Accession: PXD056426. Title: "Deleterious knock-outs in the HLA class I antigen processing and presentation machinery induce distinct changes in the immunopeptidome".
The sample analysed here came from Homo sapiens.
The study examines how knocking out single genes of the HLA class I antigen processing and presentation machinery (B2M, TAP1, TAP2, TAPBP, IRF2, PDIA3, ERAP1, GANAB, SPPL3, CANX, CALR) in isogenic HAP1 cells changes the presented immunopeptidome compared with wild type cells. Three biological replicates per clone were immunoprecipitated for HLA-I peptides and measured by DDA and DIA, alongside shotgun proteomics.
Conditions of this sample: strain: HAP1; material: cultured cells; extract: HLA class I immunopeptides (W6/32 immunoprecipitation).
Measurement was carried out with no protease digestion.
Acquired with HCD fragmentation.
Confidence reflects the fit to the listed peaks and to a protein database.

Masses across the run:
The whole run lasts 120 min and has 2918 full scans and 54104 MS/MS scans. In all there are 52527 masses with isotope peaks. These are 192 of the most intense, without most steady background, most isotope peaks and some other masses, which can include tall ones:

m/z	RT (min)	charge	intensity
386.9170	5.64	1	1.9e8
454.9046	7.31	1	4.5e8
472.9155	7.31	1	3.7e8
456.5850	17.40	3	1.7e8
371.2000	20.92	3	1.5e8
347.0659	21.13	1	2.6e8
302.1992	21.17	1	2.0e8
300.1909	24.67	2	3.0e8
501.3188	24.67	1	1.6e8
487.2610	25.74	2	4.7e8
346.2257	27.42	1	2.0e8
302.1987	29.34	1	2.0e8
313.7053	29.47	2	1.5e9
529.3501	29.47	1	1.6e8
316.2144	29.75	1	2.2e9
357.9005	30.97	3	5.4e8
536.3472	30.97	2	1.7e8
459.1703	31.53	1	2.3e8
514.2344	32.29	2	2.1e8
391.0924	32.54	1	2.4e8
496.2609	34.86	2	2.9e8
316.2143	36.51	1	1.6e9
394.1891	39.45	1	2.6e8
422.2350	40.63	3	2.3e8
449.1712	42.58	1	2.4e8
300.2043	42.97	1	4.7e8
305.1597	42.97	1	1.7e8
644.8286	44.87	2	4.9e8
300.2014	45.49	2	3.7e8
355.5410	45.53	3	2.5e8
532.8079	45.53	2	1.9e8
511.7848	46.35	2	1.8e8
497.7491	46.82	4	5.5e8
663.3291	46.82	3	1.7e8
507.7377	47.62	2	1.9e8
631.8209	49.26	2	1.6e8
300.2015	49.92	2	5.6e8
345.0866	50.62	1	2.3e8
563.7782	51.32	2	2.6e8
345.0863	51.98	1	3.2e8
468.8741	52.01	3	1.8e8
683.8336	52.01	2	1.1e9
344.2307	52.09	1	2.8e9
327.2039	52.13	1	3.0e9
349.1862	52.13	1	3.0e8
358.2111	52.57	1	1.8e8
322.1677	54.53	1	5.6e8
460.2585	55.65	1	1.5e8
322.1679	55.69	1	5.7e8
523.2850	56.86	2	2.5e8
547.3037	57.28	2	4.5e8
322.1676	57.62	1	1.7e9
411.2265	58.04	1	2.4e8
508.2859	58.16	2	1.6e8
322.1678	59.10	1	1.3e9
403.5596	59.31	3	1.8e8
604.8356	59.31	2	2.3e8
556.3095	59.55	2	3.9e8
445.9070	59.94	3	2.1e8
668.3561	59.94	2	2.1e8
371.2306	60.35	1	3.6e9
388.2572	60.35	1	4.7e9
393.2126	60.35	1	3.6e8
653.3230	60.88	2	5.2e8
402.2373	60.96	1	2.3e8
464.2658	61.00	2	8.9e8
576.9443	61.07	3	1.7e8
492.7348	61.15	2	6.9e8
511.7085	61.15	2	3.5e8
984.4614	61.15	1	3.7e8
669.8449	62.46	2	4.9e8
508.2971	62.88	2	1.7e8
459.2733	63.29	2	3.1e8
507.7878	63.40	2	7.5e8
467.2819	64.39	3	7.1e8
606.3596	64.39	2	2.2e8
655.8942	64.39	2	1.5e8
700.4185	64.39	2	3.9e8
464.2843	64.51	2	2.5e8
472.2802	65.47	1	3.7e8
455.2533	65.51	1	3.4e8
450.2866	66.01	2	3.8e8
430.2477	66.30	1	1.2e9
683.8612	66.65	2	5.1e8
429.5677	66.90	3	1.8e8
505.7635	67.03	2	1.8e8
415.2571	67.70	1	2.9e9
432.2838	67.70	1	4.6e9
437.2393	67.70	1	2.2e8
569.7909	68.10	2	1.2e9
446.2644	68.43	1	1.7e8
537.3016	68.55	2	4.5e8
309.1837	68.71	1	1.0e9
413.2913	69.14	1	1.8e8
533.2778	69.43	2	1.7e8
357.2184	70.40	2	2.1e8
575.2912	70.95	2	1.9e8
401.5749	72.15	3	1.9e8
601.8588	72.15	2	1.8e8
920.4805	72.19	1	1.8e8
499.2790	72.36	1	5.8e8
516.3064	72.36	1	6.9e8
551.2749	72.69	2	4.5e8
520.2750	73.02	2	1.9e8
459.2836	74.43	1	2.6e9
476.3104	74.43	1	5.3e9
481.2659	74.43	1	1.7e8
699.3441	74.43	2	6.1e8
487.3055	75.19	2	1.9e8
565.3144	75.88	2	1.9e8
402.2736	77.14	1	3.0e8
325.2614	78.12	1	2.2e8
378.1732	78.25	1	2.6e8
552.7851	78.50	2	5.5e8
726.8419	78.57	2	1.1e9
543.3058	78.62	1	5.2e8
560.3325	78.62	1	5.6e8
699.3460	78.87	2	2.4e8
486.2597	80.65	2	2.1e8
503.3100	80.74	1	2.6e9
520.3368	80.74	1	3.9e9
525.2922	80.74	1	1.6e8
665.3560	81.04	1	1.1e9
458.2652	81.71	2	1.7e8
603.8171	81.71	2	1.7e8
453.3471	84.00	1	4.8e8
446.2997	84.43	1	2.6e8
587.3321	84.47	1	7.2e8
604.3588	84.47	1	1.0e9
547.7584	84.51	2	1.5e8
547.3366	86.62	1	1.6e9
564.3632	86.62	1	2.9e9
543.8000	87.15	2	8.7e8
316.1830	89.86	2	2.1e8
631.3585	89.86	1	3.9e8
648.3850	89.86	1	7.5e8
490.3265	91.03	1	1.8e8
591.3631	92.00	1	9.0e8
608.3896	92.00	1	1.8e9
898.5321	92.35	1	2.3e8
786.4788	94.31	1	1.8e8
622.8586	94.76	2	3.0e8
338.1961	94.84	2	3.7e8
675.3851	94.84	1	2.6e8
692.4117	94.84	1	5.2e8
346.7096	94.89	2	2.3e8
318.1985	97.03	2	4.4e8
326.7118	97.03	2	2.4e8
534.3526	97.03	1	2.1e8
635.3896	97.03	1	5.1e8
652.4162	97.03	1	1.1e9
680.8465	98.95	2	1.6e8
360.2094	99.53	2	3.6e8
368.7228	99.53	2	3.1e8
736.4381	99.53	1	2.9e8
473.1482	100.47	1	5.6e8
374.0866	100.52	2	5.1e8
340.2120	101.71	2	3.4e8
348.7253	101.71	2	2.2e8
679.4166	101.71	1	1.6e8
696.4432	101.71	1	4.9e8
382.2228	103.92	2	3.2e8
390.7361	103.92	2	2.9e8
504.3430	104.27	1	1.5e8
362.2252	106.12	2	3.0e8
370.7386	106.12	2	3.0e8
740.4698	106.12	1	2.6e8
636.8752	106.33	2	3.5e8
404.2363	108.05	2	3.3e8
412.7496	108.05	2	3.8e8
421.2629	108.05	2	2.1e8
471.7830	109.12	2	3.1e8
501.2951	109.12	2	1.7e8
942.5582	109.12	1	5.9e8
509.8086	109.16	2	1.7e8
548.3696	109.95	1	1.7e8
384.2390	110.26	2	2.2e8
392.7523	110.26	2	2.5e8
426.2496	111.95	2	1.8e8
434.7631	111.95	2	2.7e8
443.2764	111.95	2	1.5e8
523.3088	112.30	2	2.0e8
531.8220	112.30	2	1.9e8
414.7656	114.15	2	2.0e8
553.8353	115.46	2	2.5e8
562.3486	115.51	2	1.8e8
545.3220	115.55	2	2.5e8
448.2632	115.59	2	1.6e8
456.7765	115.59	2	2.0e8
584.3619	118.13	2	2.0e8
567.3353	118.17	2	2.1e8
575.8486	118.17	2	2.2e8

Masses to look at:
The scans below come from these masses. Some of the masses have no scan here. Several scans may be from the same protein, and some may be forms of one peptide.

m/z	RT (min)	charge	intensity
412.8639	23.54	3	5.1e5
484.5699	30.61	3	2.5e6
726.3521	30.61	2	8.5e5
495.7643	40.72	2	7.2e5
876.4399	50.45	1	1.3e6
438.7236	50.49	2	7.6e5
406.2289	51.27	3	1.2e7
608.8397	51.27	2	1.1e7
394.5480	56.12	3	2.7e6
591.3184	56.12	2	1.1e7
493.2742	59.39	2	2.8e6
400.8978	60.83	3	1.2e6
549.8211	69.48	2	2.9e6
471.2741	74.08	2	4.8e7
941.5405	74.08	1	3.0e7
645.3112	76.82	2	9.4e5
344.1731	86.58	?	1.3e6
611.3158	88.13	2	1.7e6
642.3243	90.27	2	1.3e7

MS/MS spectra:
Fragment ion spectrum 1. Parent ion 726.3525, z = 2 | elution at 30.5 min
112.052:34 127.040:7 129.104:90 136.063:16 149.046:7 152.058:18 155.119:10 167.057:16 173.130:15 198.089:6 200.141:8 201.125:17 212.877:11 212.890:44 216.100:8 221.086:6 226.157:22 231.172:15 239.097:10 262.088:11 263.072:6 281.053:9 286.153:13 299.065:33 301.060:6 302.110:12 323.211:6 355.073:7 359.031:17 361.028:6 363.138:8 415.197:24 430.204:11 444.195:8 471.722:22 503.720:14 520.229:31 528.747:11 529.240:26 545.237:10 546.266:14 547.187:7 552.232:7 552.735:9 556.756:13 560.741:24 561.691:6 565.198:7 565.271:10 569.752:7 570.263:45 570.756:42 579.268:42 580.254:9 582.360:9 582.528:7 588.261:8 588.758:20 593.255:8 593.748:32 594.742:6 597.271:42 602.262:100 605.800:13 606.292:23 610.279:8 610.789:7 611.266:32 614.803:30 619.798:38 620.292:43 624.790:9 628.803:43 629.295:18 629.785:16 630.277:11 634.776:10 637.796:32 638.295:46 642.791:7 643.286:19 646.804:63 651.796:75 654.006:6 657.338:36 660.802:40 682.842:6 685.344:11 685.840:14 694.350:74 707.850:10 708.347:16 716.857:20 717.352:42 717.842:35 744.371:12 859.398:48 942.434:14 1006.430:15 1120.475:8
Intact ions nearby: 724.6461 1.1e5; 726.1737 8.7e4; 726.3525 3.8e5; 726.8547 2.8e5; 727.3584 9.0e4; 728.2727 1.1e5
First choice: REENKSDM[Oxidation]NTVL
Confidence: 0.99
From: Acetyl-CoA carboxylase 1 (ACACA, Q13085)
Matched peaks: {"602.262": "b10-H2O^2", "651.796": "b11-H2O^2", "694.350": "precursor-CH4SO^2", "859.398": "b7", "717.352": "precursor-H2O^2", "660.802": "b11^2", "657.338": "b5", "717.842": "precursor-NH3^2", "611.266": "b10^2", "529.240": "b4", "415.197": "b3", "560.741": "b9^2", "1006.430": "b8", "231.172": "y2", "503.720": "b8^2", "942.434": "b8-CH4SO", "286.153": "b2", "744.371": "b6", "430.204": "b7^2", "552.735": "b9-NH3^2 M+1", "363.138": "internal M[Oxidation]NT", "1120.475": "b9", "552.232": "b9-NH3^2"}

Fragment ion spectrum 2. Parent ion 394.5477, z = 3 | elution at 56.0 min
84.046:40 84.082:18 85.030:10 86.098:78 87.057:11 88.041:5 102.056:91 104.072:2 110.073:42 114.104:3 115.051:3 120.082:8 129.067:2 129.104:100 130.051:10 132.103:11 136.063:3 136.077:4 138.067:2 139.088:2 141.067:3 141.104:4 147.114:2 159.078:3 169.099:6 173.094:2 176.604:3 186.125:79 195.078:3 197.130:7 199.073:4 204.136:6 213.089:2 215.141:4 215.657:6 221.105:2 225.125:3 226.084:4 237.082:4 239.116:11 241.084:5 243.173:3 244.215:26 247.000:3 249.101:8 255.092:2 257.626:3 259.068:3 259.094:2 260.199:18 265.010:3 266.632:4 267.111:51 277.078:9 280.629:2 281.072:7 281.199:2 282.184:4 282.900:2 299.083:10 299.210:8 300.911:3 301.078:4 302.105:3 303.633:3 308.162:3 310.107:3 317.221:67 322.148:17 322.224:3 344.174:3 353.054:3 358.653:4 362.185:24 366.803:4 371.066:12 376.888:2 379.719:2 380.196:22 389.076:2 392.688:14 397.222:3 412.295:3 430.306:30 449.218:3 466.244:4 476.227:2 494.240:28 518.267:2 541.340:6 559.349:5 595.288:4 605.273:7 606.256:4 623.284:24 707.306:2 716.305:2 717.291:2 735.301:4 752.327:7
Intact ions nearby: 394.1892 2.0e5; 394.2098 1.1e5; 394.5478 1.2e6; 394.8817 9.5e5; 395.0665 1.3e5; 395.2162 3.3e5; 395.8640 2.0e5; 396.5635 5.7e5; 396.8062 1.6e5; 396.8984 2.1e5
First choice: HELNEEIGKL
Confidence: 0.99
From: Putative RNA-binding protein Luc7-like 1 (LUC7L, Q9NQ29) (or a close relative)
Matched peaks: {"102.056": "immonium E", "186.125": "internal GK", "86.098": "immonium L/I", "317.221": "y3", "267.111": "b2", "110.073": "immonium H", "84.046": "immonium E-H2O", "430.306": "y4", "494.240": "b4", "623.284": "b5", "362.185": "b3-H2O", "380.196": "b3", "260.199": "y2", "84.082": "immonium K-NH3", "239.116": "a2", "87.057": "immonium N", "132.103": "y1", "249.101": "b2-H2O", "299.210": "y3-H2O", "605.273": "b5-H2O", "752.327": "b6", "541.340": "y5-H2O", "215.657": "y4^2", "241.084": "internal EE-H2O", "559.349": "y5", "735.301": "b6-NH3", "606.256": "b5-NH3", "595.288": "a5", "466.244": "a4", "243.173": "y2-NH3", "303.633": "b5-NH3^2", "412.295": "y4-H2O", "476.227": "b4-H2O", "259.094": "internal EE"}

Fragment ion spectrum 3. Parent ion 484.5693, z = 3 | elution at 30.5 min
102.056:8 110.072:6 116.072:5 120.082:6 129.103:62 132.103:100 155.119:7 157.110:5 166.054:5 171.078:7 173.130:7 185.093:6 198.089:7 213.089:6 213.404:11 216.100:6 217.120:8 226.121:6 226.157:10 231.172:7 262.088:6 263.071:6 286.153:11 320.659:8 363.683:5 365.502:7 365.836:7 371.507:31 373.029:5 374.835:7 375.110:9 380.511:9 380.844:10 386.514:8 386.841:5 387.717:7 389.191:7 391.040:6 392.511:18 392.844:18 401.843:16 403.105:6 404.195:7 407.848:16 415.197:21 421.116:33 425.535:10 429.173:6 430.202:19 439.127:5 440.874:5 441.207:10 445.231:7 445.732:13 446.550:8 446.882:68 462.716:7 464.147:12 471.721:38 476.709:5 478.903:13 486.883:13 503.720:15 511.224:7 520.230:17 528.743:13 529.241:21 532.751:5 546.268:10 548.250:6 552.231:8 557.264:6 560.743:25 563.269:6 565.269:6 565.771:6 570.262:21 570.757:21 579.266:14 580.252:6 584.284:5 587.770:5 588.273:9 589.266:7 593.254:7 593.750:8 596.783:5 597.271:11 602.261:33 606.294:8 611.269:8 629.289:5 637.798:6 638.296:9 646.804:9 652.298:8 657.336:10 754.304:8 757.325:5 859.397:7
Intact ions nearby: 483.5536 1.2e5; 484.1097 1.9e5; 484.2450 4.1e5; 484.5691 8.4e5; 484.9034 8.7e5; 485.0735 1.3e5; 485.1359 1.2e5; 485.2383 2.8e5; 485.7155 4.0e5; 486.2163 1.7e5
Same neutral mass as scan 1, in a different charge state and at about the same time. The peaks in common include that scan's b4, b5, b7, b7^2, b8^2, b9^2, b10^2 and y2.
First choice: REENKSDM[Oxidation]NTVL
Confidence: 0.99
From: Acetyl-CoA carboxylase 1 (ACACA, Q13085)
Matched peaks: {"132.103": "y1", "602.261": "b10-H2O^2", "560.743": "b9^2", "415.197": "b3", "529.241": "b4", "430.202": "b7^2", "503.720": "b8^2", "464.147": "internal SDM[Oxidation]N", "286.153": "b2", "657.336": "b5", "552.231": "b9-NH3^2", "102.056": "immonium E", "611.269": "b10^2", "320.659": "b5-NH3^2", "231.172": "y2", "859.397": "b7", "363.683": "b6-H2O^2"}

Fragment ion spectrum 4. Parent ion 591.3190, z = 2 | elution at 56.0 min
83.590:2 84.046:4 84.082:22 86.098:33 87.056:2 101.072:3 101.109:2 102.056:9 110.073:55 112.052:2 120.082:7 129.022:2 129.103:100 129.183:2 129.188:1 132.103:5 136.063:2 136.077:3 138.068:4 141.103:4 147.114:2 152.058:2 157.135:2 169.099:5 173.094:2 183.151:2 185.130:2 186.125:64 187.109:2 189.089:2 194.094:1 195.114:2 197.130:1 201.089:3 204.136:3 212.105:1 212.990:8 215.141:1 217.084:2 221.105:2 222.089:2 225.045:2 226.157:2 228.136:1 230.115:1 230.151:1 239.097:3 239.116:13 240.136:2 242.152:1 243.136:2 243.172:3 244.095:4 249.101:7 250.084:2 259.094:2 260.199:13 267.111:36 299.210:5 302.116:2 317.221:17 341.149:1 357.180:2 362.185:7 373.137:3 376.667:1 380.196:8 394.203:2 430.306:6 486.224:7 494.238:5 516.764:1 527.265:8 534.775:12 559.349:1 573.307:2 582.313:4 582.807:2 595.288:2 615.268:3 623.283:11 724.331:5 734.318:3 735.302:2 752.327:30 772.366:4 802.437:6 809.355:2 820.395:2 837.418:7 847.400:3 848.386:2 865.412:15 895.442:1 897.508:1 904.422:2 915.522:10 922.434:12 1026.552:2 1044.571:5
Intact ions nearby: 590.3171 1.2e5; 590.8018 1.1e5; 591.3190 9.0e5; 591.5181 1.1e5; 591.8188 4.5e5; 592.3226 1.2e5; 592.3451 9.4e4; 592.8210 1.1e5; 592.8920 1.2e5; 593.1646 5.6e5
Same neutral mass as scan 2, at another charge and at about the same time. Recurring here: that scan's b4, b5, b6, y1, y2, y3, y4 and y5.
First choice: HELNEEIGKL
Confidence: 0.99
From: Putative RNA-binding protein Luc7-like 1 (LUC7L, Q9NQ29) (or a close relative)
Matched peaks: {"186.125": "internal GK", "110.073": "immonium H", "267.111": "b2", "86.098": "immonium L/I", "752.327": "b6", "84.082": "immonium K-NH3", "317.221": "y3", "865.412": "b7", "260.199": "y2", "239.116": "a2", "922.434": "b8", "623.283": "b5", "915.522": "y8", "102.056": "immonium E", "380.196": "b3", "362.185": "b3-H2O", "486.224": "internal ELNE", "249.101": "b2-H2O", "837.418": "a7", "430.306": "y4", "802.437": "y7", "1044.571": "y9", "132.103": "y1", "299.210": "y3-H2O", "724.331": "a6", "494.238": "b4", "84.046": "immonium E-H2O", "582.313": "precursor-H2O^2", "244.095": "internal NE", "373.137": "internal NEE", "243.172": "y2-NH3", "734.318": "b6-H2O", "847.400": "b7-H2O", "582.807": "precursor-NH3^2", "848.386": "b7-NH3", "735.302": "b6-NH3", "595.288": "a5", "357.180": "internal ELN", "904.422": "b8-H2O", "87.056": "immonium N", "101.109": "immonium K", "259.094": "internal EE", "243.136": "internal EL", "1026.552": "y9-H2O", "559.349": "y5", "516.764": "b9-H2O^2", "215.141": "internal EL-CO", "376.667": "b6^2", "228.136": "internal LN", "897.508": "y8-H2O"}

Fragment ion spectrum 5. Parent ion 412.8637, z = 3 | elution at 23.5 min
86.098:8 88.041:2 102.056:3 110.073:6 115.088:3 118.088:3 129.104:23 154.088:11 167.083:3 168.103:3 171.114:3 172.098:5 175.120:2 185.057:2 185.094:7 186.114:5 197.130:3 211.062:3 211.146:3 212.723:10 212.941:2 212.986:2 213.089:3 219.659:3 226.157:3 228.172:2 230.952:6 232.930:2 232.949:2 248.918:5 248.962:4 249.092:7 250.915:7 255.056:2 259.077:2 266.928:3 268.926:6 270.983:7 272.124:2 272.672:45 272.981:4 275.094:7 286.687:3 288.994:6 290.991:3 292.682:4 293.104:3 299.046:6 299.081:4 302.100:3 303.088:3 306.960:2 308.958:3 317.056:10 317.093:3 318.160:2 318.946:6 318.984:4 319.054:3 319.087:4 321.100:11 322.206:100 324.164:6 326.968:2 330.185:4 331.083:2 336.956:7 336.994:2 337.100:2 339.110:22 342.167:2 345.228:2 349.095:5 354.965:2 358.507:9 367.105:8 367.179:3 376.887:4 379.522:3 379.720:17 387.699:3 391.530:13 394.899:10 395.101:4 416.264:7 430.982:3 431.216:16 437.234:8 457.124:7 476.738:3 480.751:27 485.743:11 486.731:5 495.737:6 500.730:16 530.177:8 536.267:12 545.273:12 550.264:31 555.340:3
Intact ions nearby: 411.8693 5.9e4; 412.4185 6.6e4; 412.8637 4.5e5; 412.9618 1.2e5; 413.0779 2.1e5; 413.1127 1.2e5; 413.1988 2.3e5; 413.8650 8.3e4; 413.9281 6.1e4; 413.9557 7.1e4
First choice: M[Oxidation]ESDDARAARV
Confidence: 0.99
From: Protein phosphatase 1 regulatory subunit 14B (PPP1R14B, Q96C90)
Matched peaks: {"322.206": "y6^2", "480.751": "y9^2", "379.720": "y7^2", "391.530": "precursor-CH4SO^3", "545.273": "y10^2", "536.267": "y10-H2O^2", "437.234": "y8^2", "530.177": "b5-CH4SO", "249.092": "a2", "416.264": "y4", "102.056": "immonium E", "118.088": "y1", "286.687": "y5^2", "555.340": "y5-NH3", "213.089": "b2-CH4SO", "302.100": "internal DDA", "345.228": "y3", "259.077": "b2-H2O", "88.041": "immonium D"}

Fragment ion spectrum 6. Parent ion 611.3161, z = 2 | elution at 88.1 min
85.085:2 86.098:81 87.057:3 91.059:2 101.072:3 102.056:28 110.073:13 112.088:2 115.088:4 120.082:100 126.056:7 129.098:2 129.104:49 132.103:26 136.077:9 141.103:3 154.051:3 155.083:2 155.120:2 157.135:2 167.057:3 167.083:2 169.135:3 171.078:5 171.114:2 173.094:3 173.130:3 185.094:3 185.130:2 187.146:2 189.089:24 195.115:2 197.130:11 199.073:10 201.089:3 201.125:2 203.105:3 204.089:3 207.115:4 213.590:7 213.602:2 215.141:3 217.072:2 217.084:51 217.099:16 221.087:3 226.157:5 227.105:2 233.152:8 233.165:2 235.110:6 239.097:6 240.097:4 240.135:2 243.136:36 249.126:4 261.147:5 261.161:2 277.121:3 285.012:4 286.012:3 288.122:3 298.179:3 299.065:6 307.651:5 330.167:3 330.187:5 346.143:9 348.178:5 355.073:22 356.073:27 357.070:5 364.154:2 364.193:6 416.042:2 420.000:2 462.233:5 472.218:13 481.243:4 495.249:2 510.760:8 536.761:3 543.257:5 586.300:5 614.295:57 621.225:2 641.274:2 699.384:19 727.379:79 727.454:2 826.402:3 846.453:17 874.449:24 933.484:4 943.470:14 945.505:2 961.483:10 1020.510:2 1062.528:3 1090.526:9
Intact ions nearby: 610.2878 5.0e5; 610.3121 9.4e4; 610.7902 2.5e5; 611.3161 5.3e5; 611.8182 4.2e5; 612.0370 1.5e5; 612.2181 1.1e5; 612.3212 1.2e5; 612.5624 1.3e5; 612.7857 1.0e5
First choice: READAALFSEL
Confidence: 0.99
From: Gamma-tubulin complex component 3 (TUBGCP3, Q96CW5)
Matched peaks: {"120.082": "immonium F", "86.098": "immonium L/I", "727.379": "b7", "614.295": "b6", "217.084": "internal SE", "243.136": "y2-H2O", "102.056": "immonium E", "132.103": "y1", "874.449": "b8", "189.089": "internal SE-CO", "699.384": "a7", "846.453": "a8", "217.099": "internal FS-H2O", "943.470": "b9-H2O", "472.218": "b4", "961.483": "b9", "199.073": "internal SE-H2O", "346.143": "internal FSE-H2O", "1090.526": "b10", "235.110": "internal FS", "364.193": "b7^2", "261.147": "y2", "307.651": "b6^2", "543.257": "b5", "586.300": "a6", "348.178": "y3", "207.115": "internal FS-CO", "933.484": "a9", "481.243": "b9^2", "330.167": "y3-H2O", "536.761": "b10-H2O^2", "201.089": "internal EA", "173.094": "internal EA-CO", "1062.528": "a10", "364.154": "internal FSE", "185.130": "internal AL", "157.135": "internal AL-CO", "112.088": "immonium R-NH3", "261.161": "internal LF", "495.249": "y4", "233.165": "internal LF-CO"}

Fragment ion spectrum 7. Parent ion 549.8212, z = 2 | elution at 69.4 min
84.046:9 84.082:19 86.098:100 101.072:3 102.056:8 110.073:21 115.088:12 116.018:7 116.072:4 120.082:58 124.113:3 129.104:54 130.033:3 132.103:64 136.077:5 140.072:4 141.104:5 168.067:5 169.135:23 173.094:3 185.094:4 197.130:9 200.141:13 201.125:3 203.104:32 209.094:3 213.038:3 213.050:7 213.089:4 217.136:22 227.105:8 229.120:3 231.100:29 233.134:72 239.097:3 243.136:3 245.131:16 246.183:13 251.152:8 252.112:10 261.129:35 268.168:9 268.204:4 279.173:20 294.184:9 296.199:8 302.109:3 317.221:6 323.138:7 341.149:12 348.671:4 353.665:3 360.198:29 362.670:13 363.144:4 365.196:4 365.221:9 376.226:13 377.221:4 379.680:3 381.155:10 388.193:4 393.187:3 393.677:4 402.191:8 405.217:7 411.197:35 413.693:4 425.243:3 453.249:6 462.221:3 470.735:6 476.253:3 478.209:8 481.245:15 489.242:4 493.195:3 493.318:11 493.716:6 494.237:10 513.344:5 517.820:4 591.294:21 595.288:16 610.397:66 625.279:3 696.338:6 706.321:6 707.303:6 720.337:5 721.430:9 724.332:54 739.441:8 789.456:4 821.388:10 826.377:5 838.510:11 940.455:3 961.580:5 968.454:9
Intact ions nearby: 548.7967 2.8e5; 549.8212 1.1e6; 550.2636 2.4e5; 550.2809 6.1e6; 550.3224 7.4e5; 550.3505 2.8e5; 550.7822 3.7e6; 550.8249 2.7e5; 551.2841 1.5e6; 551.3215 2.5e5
First choice: M[Oxidation]LVEPPVAKV
Confidence: 0.99
From: Protein SON (SON, P18583)
Matched peaks: {"86.098": "immonium L/I", "233.134": "a2", "610.397": "y6", "261.129": "b2", "360.198": "b3", "84.082": "immonium K-NH3", "246.183": "y2", "493.318": "internal PPVAK", "838.510": "y8", "365.221": "internal PPVA", "84.046": "immonium E-H2O", "721.430": "y7-H2O", "268.168": "internal PVA", "197.130": "b2-CH4SO", "294.184": "internal PPV", "739.441": "y7", "296.199": "b3-CH4SO", "102.056": "immonium E", "317.221": "y3", "513.344": "y5", "517.820": "precursor-CH4SO^2", "489.242": "b4", "789.456": "b8-CH4SO", "425.243": "b4-CH4SO"}
Probable co-eluting peptide: TEIHNEPFL/2 at m/z 550.28, with y1 132.103, b2 231.100, y2 279.173, y3 376.226, b4 481.245, b5 595.288, b6 724.332, b7 821.388, b8 968.454

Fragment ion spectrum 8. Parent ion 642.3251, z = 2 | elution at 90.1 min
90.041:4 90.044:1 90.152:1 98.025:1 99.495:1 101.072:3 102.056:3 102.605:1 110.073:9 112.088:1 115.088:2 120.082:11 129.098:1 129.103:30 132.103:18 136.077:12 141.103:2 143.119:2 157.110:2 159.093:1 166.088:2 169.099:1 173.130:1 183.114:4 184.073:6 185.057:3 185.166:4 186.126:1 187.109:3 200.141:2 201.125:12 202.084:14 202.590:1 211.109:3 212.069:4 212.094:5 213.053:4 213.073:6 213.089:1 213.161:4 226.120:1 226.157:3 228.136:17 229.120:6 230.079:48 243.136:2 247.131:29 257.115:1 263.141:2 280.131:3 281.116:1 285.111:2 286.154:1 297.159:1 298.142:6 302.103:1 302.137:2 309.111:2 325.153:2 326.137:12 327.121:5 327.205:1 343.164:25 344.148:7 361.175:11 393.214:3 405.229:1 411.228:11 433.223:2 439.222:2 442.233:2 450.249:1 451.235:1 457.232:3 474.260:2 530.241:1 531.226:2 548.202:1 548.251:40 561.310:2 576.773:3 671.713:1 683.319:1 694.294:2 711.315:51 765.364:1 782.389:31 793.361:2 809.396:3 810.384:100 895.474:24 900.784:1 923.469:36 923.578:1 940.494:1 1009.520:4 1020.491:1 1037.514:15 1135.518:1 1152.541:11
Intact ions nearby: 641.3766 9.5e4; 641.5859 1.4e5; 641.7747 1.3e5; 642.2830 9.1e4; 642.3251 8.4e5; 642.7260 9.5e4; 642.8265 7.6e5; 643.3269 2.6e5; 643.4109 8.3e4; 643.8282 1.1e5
First choice: REFDYVINDL
Confidence: 0.99
From: Spermine synthase (SMS, P52788)
Matched peaks: {"810.384": "b6", "711.315": "b5", "230.079": "internal ND", "548.251": "b4", "923.469": "b7", "782.389": "a6", "247.131": "y2", "343.164": "y3-H2O", "895.474": "a7", "132.103": "y1", "228.136": "internal IN", "1037.514": "b8", "202.084": "internal ND-CO", "136.077": "immonium Y", "1152.541": "b9", "361.175": "y3", "120.082": "immonium F", "344.148": "y3-NH3", "229.120": "y2-H2O", "1009.520": "a8", "185.166": "internal VI-CO", "213.161": "internal VI", "576.773": "b9^2", "102.056": "immonium E", "457.232": "y4-NH3", "200.141": "internal IN-CO", "793.361": "b6-NH3", "531.226": "b4-NH3", "474.260": "y4", "433.223": "b3", "694.294": "b5-NH3", "442.233": "internal VIND", "263.141": "internal YV", "286.154": "b2", "683.319": "a5", "112.088": "immonium R-NH3", "405.229": "a3", "327.205": "internal VIN", "530.241": "b4-H2O", "1135.518": "b9-NH3", "1020.491": "b8-NH3"}

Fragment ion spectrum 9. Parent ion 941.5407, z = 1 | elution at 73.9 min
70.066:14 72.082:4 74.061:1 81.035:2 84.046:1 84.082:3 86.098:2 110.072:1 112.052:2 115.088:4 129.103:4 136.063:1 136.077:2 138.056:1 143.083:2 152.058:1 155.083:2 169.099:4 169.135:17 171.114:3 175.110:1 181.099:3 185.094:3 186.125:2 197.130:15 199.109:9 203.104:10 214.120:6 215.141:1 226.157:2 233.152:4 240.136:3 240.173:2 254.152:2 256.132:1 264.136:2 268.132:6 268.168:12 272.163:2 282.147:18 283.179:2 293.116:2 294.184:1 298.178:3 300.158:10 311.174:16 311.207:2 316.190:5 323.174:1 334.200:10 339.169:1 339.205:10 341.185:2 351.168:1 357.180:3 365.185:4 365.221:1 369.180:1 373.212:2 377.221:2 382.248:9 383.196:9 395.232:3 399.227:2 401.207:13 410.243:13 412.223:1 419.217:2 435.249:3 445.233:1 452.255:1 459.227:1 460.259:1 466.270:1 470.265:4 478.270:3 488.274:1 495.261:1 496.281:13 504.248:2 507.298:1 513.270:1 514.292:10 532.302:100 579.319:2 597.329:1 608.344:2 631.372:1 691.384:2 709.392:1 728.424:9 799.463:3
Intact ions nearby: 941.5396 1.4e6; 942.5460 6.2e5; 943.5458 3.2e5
First choice: AAAPVPTTTL
Confidence: 0.99
From: Protein SON (SON, P18583)
Matched peaks: {"532.302": "y5", "282.147": "internal PTT-H2O", "169.135": "internal PV-CO", "311.174": "b4", "197.130": "internal PV", "70.066": "immonium P", "496.281": "internal PVPTT", "410.243": "b5", "401.207": "internal PTTT", "268.168": "internal APV", "300.158": "internal PTT", "339.205": "internal AAPV", "203.104": "internal TT", "514.292": "y5-H2O", "334.200": "y3", "728.424": "y7", "199.109": "internal PT", "382.248": "a5", "214.120": "b3", "316.190": "y3-H2O", "115.088": "a2", "169.099": "internal AP", "233.152": "y2", "72.082": "immonium V", "395.232": "internal PVPT", "181.099": "internal PT-H2O", "240.136": "internal AAP", "799.463": "y8", "298.178": "internal VPT", "171.114": "internal PT-CO", "435.249": "y4", "185.094": "internal TT-H2O", "283.179": "a4", "608.344": "b7", "186.125": "a3", "86.098": "immonium L/I", "691.384": "b8-H2O", "143.083": "b2", "399.227": "internal VPTT", "631.372": "y6", "365.221": "internal APVP", "215.141": "y2-H2O", "597.329": "internal PVPTTT", "709.392": "b8", "294.184": "internal PVP", "74.061": "immonium T", "507.298": "b6", "175.110": "internal TT-CO"}

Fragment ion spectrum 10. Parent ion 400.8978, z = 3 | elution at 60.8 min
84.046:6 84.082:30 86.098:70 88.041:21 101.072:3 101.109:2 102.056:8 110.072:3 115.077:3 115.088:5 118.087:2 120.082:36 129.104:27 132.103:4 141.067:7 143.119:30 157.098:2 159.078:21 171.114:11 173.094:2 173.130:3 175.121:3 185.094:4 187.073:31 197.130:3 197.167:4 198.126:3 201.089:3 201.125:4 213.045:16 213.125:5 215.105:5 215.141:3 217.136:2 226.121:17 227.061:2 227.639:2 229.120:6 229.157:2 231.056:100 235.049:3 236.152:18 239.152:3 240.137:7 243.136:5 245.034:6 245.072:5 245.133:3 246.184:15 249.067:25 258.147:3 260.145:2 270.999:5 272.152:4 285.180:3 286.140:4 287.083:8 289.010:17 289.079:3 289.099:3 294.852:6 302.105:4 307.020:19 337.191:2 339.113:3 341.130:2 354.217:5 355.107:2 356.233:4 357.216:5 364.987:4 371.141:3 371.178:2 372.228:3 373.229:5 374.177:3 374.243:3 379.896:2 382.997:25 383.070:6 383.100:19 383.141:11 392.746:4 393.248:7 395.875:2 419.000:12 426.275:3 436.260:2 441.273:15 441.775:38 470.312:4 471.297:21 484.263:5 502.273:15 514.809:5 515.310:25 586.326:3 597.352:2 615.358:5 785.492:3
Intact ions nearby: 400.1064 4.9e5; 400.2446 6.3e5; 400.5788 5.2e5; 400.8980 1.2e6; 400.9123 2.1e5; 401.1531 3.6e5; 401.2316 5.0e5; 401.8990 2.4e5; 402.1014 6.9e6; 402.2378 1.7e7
First choice: KMLEIDPQKV
Confidence: 0.99
From: Acetyl-CoA acetyltransferase, mitochondrial (ACAT1, P24752)
Matched peaks: {"86.098": "immonium L/I", "84.082": "immonium K-NH3", "471.297": "y4", "88.041": "immonium D", "236.152": "y4^2", "246.184": "y2", "502.273": "b4", "102.056": "immonium E", "84.046": "immonium E-H2O", "484.263": "b4-H2O", "357.216": "y3-NH3", "373.229": "b3", "615.358": "b5", "356.233": "y3-H2O", "101.072": "immonium Q", "374.243": "y3", "586.326": "y5", "227.639": "y4-NH3^2", "118.087": "y1", "101.109": "a1", "229.157": "y2-NH3", "260.145": "b2", "597.352": "b5-H2O"}

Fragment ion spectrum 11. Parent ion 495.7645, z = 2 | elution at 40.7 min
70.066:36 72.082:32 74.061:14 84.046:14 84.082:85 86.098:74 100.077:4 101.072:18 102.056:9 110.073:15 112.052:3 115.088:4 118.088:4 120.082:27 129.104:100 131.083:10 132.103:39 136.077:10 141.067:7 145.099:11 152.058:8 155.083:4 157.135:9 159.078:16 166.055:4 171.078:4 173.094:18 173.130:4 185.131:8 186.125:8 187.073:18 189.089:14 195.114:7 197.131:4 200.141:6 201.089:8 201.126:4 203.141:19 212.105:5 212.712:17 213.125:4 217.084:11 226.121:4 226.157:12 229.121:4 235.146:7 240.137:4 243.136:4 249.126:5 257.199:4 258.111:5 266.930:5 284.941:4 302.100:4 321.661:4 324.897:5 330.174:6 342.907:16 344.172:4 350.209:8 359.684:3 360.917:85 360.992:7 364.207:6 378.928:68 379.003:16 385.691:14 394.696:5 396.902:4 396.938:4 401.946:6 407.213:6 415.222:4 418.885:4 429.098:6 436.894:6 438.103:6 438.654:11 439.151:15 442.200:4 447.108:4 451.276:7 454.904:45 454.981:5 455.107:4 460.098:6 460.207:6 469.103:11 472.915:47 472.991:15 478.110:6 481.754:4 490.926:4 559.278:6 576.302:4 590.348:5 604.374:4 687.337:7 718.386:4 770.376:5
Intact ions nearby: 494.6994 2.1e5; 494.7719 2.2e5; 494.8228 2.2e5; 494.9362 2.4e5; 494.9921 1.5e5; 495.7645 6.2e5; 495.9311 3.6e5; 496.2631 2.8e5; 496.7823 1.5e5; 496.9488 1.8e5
First choice: SEKDVQTAL
Confidence: 0.99
From: 3-hydroxyacyl-CoA dehydrogenase type-2 (HSD17B10, Q99714)
Matched peaks: {"84.082": "immonium K-NH3", "86.098": "immonium L/I", "132.103": "y1", "72.082": "immonium V", "203.141": "y2", "101.072": "immonium Q", "189.089": "a2", "74.061": "immonium T", "385.691": "b7-H2O^2", "84.046": "immonium E-H2O", "217.084": "b2", "102.056": "immonium E", "185.131": "y2-H2O", "687.337": "b6", "460.207": "b4", "559.278": "b5", "770.376": "b7-H2O", "394.696": "b7^2", "344.172": "b6^2", "415.222": "y4-NH3", "442.200": "b4-H2O"}

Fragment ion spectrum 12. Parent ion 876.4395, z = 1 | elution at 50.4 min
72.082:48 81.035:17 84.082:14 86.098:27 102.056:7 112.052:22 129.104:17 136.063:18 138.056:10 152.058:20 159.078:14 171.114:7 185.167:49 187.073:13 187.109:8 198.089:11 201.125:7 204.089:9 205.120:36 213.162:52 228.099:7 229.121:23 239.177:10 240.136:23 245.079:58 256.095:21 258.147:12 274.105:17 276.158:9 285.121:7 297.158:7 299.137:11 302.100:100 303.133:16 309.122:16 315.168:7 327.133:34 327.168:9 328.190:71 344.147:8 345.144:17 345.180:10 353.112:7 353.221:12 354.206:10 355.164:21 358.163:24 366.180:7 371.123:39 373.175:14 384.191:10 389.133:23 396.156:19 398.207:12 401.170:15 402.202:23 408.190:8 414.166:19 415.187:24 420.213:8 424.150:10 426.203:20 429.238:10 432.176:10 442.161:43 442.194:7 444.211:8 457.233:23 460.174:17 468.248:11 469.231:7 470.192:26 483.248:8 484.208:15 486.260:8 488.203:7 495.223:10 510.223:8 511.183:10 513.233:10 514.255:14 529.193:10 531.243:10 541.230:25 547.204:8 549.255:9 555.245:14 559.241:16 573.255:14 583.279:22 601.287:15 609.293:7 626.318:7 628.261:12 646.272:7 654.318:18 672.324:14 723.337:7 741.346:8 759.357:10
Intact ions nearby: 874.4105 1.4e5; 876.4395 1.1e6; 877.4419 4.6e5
First choice: VLDEGSASV
Confidence: 0.99
From: Dual specificity protein phosphatase 2 (DUSP2, Q05923)
Matched peaks: {"302.100": "internal DEG", "328.190": "b3", "213.162": "b2", "185.167": "a2", "72.082": "immonium V", "205.120": "y2", "86.098": "immonium L/I", "415.187": "internal LDEG", "358.163": "internal LDE", "389.133": "internal DEGS", "402.202": "y5-H2O", "457.233": "b4", "583.279": "b6-H2O", "256.095": "internal EGS-H2O", "654.318": "b7-H2O", "345.144": "internal EGSA", "274.105": "internal EGS", "303.133": "internal GSAS", "601.287": "b6", "514.255": "b5", "672.324": "b7", "258.147": "y3-H2O", "759.357": "b8", "531.243": "y6-H2O", "345.180": "y4-H2O", "429.238": "a4", "549.255": "y6", "276.158": "y3", "420.213": "y5", "187.109": "y2-H2O", "741.346": "b8-H2O", "486.260": "a5", "102.056": "immonium E", "646.272": "y7-H2O"}

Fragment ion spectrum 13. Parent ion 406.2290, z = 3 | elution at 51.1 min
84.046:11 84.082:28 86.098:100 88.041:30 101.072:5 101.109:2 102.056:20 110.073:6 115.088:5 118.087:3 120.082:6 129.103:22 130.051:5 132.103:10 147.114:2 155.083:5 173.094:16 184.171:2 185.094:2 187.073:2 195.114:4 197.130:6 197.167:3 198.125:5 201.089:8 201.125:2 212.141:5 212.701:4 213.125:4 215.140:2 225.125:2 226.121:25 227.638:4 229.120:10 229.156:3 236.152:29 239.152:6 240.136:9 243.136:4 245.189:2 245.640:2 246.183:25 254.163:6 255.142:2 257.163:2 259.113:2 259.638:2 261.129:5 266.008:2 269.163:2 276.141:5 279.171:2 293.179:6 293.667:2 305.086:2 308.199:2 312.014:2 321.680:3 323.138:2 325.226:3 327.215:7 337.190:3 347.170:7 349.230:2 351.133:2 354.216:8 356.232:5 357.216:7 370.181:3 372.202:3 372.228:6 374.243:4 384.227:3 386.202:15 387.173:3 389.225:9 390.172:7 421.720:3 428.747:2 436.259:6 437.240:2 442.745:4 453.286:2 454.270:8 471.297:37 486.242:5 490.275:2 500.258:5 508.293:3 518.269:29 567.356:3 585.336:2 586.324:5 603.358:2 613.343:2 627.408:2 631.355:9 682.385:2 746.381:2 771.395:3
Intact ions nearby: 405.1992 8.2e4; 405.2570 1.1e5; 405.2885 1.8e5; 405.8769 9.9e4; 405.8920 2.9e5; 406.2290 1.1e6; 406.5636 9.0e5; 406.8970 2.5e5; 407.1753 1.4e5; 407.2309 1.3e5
Against scan 10, this peptide measures about 15.99 Da heavier. Shared peaks include that scan's y1, y2, y3, y4, y4^2 and y5. Shifted by that mass: that scan's b2 to 276.141, b3 to 389.225, b4 to 518.269, b5 to 631.355.
First choice: KM[Oxidation]LEIDPQKV
Confidence: 0.99
From: Acetyl-CoA acetyltransferase, mitochondrial (ACAT1, P24752)
Matched peaks: {"86.098": "immonium L/I", "471.297": "y4", "88.041": "immonium D", "236.152": "y4^2", "518.269": "b4", "84.082": "immonium K-NH3", "226.121": "internal PQ", "246.183": "y2", "102.056": "immonium E", "84.046": "immonium E-H2O", "229.120": "internal ID", "631.355": "b5", "389.225": "b3", "354.216": "internal PQK", "454.270": "y4-NH3", "357.216": "y3-NH3", "390.172": "internal M[Oxidation]LE", "261.129": "internal M[Oxidation]L", "212.141": "b2-CH4SO", "586.324": "y5", "356.232": "y3-H2O", "276.141": "b2", "500.258": "b4-H2O", "101.072": "immonium Q", "198.125": "internal PQ-CO", "227.638": "y4-NH3^2", "374.243": "y3", "195.114": "b3^2", "243.136": "internal LE", "118.087": "y1", "325.226": "b3-CH4SO", "372.202": "b3-NH3", "567.356": "b5-CH4SO", "229.156": "y2-NH3", "453.286": "y4-H2O", "746.381": "b6", "490.275": "a4", "215.140": "internal LE-CO", "613.343": "b5-H2O", "682.385": "y6-NH3", "259.638": "b4^2", "293.667": "y5^2", "259.113": "b2-NH3", "603.358": "a5", "101.109": "a1", "257.163": "internal QK", "201.125": "internal ID-CO", "225.125": "internal LE-H2O"}

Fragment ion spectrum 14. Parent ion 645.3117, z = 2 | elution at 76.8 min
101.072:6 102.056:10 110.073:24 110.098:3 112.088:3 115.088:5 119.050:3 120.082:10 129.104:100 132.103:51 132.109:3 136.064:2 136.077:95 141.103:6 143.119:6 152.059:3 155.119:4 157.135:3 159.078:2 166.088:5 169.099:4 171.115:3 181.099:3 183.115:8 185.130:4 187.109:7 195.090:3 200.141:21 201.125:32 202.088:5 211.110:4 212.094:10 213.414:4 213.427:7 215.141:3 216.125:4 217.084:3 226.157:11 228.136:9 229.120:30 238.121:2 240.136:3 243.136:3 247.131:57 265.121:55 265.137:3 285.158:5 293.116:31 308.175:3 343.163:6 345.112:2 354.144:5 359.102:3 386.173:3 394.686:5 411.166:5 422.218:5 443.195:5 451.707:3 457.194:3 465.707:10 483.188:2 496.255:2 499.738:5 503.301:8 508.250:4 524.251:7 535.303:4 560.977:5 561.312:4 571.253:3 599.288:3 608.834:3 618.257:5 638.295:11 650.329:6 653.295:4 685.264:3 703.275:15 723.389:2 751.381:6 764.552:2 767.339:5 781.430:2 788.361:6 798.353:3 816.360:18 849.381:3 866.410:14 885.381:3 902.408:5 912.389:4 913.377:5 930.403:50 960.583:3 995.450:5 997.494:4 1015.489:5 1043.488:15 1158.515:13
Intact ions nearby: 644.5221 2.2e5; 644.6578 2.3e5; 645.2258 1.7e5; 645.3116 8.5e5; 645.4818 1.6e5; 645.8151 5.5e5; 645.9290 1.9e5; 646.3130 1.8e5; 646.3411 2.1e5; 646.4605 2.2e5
First choice: YESEHGINIDL
Confidence: 0.99
From: Protein SON (SON, P18583)
Matched peaks: {"136.077": "immonium Y", "247.131": "y2", "265.121": "a2", "132.103": "y1", "930.403": "b8", "293.116": "b2", "229.120": "y2-H2O", "110.073": "immonium H", "200.141": "internal IN-CO", "816.360": "b7", "1043.488": "b9", "703.275": "b6", "1158.515": "b10", "465.707": "b8^2", "102.056": "immonium E", "228.136": "internal IN", "143.119": "internal GI-CO", "343.163": "internal NID", "788.361": "a7", "285.158": "internal GIN", "902.408": "a8", "354.144": "internal SEH", "913.377": "b8-NH3", "1015.489": "a9", "411.166": "internal SEHG", "422.218": "internal HGIN", "912.389": "b8-H2O", "571.253": "b10-NH3^2", "308.175": "internal HGI", "217.084": "internal ES", "195.090": "internal HG", "171.115": "internal GI", "798.353": "b7-H2O", "457.194": "b8-NH3^2", "685.264": "b6-H2O", "781.430": "y7", "483.188": "internal ESEH"}

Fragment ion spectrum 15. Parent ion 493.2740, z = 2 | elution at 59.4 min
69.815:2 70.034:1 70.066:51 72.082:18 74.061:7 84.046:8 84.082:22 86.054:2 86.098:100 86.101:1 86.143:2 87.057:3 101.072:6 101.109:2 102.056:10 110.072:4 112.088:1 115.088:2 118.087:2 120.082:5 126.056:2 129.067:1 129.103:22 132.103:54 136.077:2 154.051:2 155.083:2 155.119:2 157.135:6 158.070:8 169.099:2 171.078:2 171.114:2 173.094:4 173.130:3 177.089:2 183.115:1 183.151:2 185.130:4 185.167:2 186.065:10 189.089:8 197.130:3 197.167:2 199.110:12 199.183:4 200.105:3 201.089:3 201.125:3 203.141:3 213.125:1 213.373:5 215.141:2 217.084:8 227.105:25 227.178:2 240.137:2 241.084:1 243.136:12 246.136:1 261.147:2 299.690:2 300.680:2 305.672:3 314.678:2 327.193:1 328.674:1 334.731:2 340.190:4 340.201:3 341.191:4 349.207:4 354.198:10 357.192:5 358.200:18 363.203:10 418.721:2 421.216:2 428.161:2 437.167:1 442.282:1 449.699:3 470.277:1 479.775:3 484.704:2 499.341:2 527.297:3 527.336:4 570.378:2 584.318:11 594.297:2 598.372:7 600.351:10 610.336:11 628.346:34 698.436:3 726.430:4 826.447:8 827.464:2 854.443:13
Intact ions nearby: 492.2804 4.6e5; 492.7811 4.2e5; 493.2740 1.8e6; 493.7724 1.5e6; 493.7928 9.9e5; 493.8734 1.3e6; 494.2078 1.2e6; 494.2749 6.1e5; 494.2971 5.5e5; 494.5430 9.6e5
First choice: AERLGTPEL
Confidence: 0.99
From: Acetyl-CoA carboxylase 1 (ACACA, Q13085)
Matched peaks: {"86.098": "immonium L/I", "132.103": "y1", "70.066": "immonium P", "628.346": "b6", "227.105": "internal PE", "358.200": "y3", "854.443": "b8", "199.110": "internal TP", "243.136": "y2-H2O", "610.336": "b6-H2O", "363.203": "b7^2", "600.351": "a6", "354.198": "b7-H2O^2", "102.056": "immonium E", "84.046": "immonium E-H2O", "826.447": "a8", "74.061": "immonium T", "357.192": "b3", "173.094": "a2", "340.190": "y3-H2O", "201.089": "b2", "527.297": "b5", "305.672": "b6-H2O^2", "827.464": "a8 M+1", "418.721": "b8-H2O^2", "261.147": "y2", "314.678": "b6^2", "171.114": "internal LG", "470.277": "b4", "112.088": "immonium R-NH3", "442.282": "a4"}

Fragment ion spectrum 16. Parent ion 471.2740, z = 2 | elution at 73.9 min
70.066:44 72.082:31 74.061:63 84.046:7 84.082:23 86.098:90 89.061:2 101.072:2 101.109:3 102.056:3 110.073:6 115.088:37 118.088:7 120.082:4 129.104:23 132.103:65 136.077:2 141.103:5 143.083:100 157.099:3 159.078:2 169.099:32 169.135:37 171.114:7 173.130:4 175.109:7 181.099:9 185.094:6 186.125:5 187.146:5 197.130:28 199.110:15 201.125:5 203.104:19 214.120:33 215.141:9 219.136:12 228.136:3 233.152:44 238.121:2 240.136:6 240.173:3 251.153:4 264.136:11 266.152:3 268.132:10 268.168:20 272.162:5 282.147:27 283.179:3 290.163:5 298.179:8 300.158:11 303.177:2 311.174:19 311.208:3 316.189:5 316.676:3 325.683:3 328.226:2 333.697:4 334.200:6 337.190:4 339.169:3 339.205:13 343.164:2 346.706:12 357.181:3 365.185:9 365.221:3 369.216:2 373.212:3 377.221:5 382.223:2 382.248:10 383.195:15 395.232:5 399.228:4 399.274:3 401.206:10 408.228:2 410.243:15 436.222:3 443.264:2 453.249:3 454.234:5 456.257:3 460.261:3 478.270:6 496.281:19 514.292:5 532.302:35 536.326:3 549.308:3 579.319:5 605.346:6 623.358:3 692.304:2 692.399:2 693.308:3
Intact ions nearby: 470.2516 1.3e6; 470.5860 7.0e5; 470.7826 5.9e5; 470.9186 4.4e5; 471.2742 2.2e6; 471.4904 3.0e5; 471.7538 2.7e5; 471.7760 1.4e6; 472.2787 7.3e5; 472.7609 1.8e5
The same neutral mass as scan 9, at another charge and at about the same time. The peaks in common include that scan's b2, b3, b4, b5, y2, y3 and y5.
First choice: AAAPVPTTTL
Confidence: 0.99
From: Protein SON (SON, P18583)
Matched peaks: {"143.083": "b2", "86.098": "immonium L/I", "132.103": "y1", "74.061": "immonium T", "233.152": "y2", "70.066": "immonium P", "169.135": "internal PV-CO", "115.088": "a2", "532.302": "y5", "214.120": "b3", "169.099": "internal AP", "72.082": "immonium V", "197.130": "internal PV", "282.147": "internal PTT-H2O", "268.168": "internal APV", "311.174": "b4", "496.281": "internal PVPTT", "203.104": "internal TT", "410.243": "b5", "199.110": "internal PT", "339.205": "internal AAPV", "300.158": "internal PTT", "382.248": "a5", "401.206": "internal PTTT", "181.099": "internal PT-H2O", "215.141": "y2-H2O", "298.179": "internal VPT", "171.114": "internal PT-CO", "175.109": "internal TT-CO", "334.200": "y3", "185.094": "internal TT-H2O", "240.136": "internal AAP", "316.189": "y3-H2O", "141.103": "internal AP-CO", "186.125": "a3", "514.292": "y5-H2O", "395.232": "internal PVPT", "399.228": "internal VPTT", "283.179": "a4", "365.221": "internal APVP"}

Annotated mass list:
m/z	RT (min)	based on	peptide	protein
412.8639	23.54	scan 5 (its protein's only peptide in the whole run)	M[Oxidation]ESDDARAARV	PPP1R14B (rests on one peptide)
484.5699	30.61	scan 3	REENKSDM[Oxidation]NTVL	ACACA
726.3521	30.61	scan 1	REENKSDM[Oxidation]NTVL	ACACA
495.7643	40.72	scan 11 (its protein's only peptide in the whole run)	SEKDVQTAL	HSD17B10 (rests on one peptide)
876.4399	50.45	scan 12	VLDEGSASV	DUSP2
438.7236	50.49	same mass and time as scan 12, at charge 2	VLDEGSASV	DUSP2
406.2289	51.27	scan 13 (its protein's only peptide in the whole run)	KM[Oxidation]LEIDPQKV	ACAT1 (rests on one peptide)
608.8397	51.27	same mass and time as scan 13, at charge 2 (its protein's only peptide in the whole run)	KM[Oxidation]LEIDPQKV	ACAT1 (rests on one peptide)
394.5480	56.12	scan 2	HELNEEIGKL	LUC7L (or a close relative)
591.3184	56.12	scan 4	HELNEEIGKL	LUC7L (or a close relative)
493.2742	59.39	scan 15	AERLGTPEL	ACACA
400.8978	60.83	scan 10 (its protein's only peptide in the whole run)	KMLEIDPQKV	ACAT1 (rests on one peptide)
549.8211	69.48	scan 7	M[Oxidation]LVEPPVAKV	SON
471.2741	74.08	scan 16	AAAPVPTTTL	SON
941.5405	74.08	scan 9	AAAPVPTTTL	SON
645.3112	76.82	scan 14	YESEHGINIDL	SON
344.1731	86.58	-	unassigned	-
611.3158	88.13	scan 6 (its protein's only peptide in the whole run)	READAALFSEL	TUBGCP3 (rests on one peptide)
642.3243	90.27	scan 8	REFDYVINDL	SMS

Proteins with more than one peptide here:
- Scans 1, 3 and 15: 2 peptides of Acetyl-CoA carboxylase 1 (ACACA, Q13085). These scans cover residues 1014-1025 and 2148-2156 of its 2346 residues.
- Scans 7, 9, 14 and 16: 3 peptides of Protein SON (SON, P18583). These scans cover residues 246-255, 290-299 and 1524-1534 of its 2426 residues.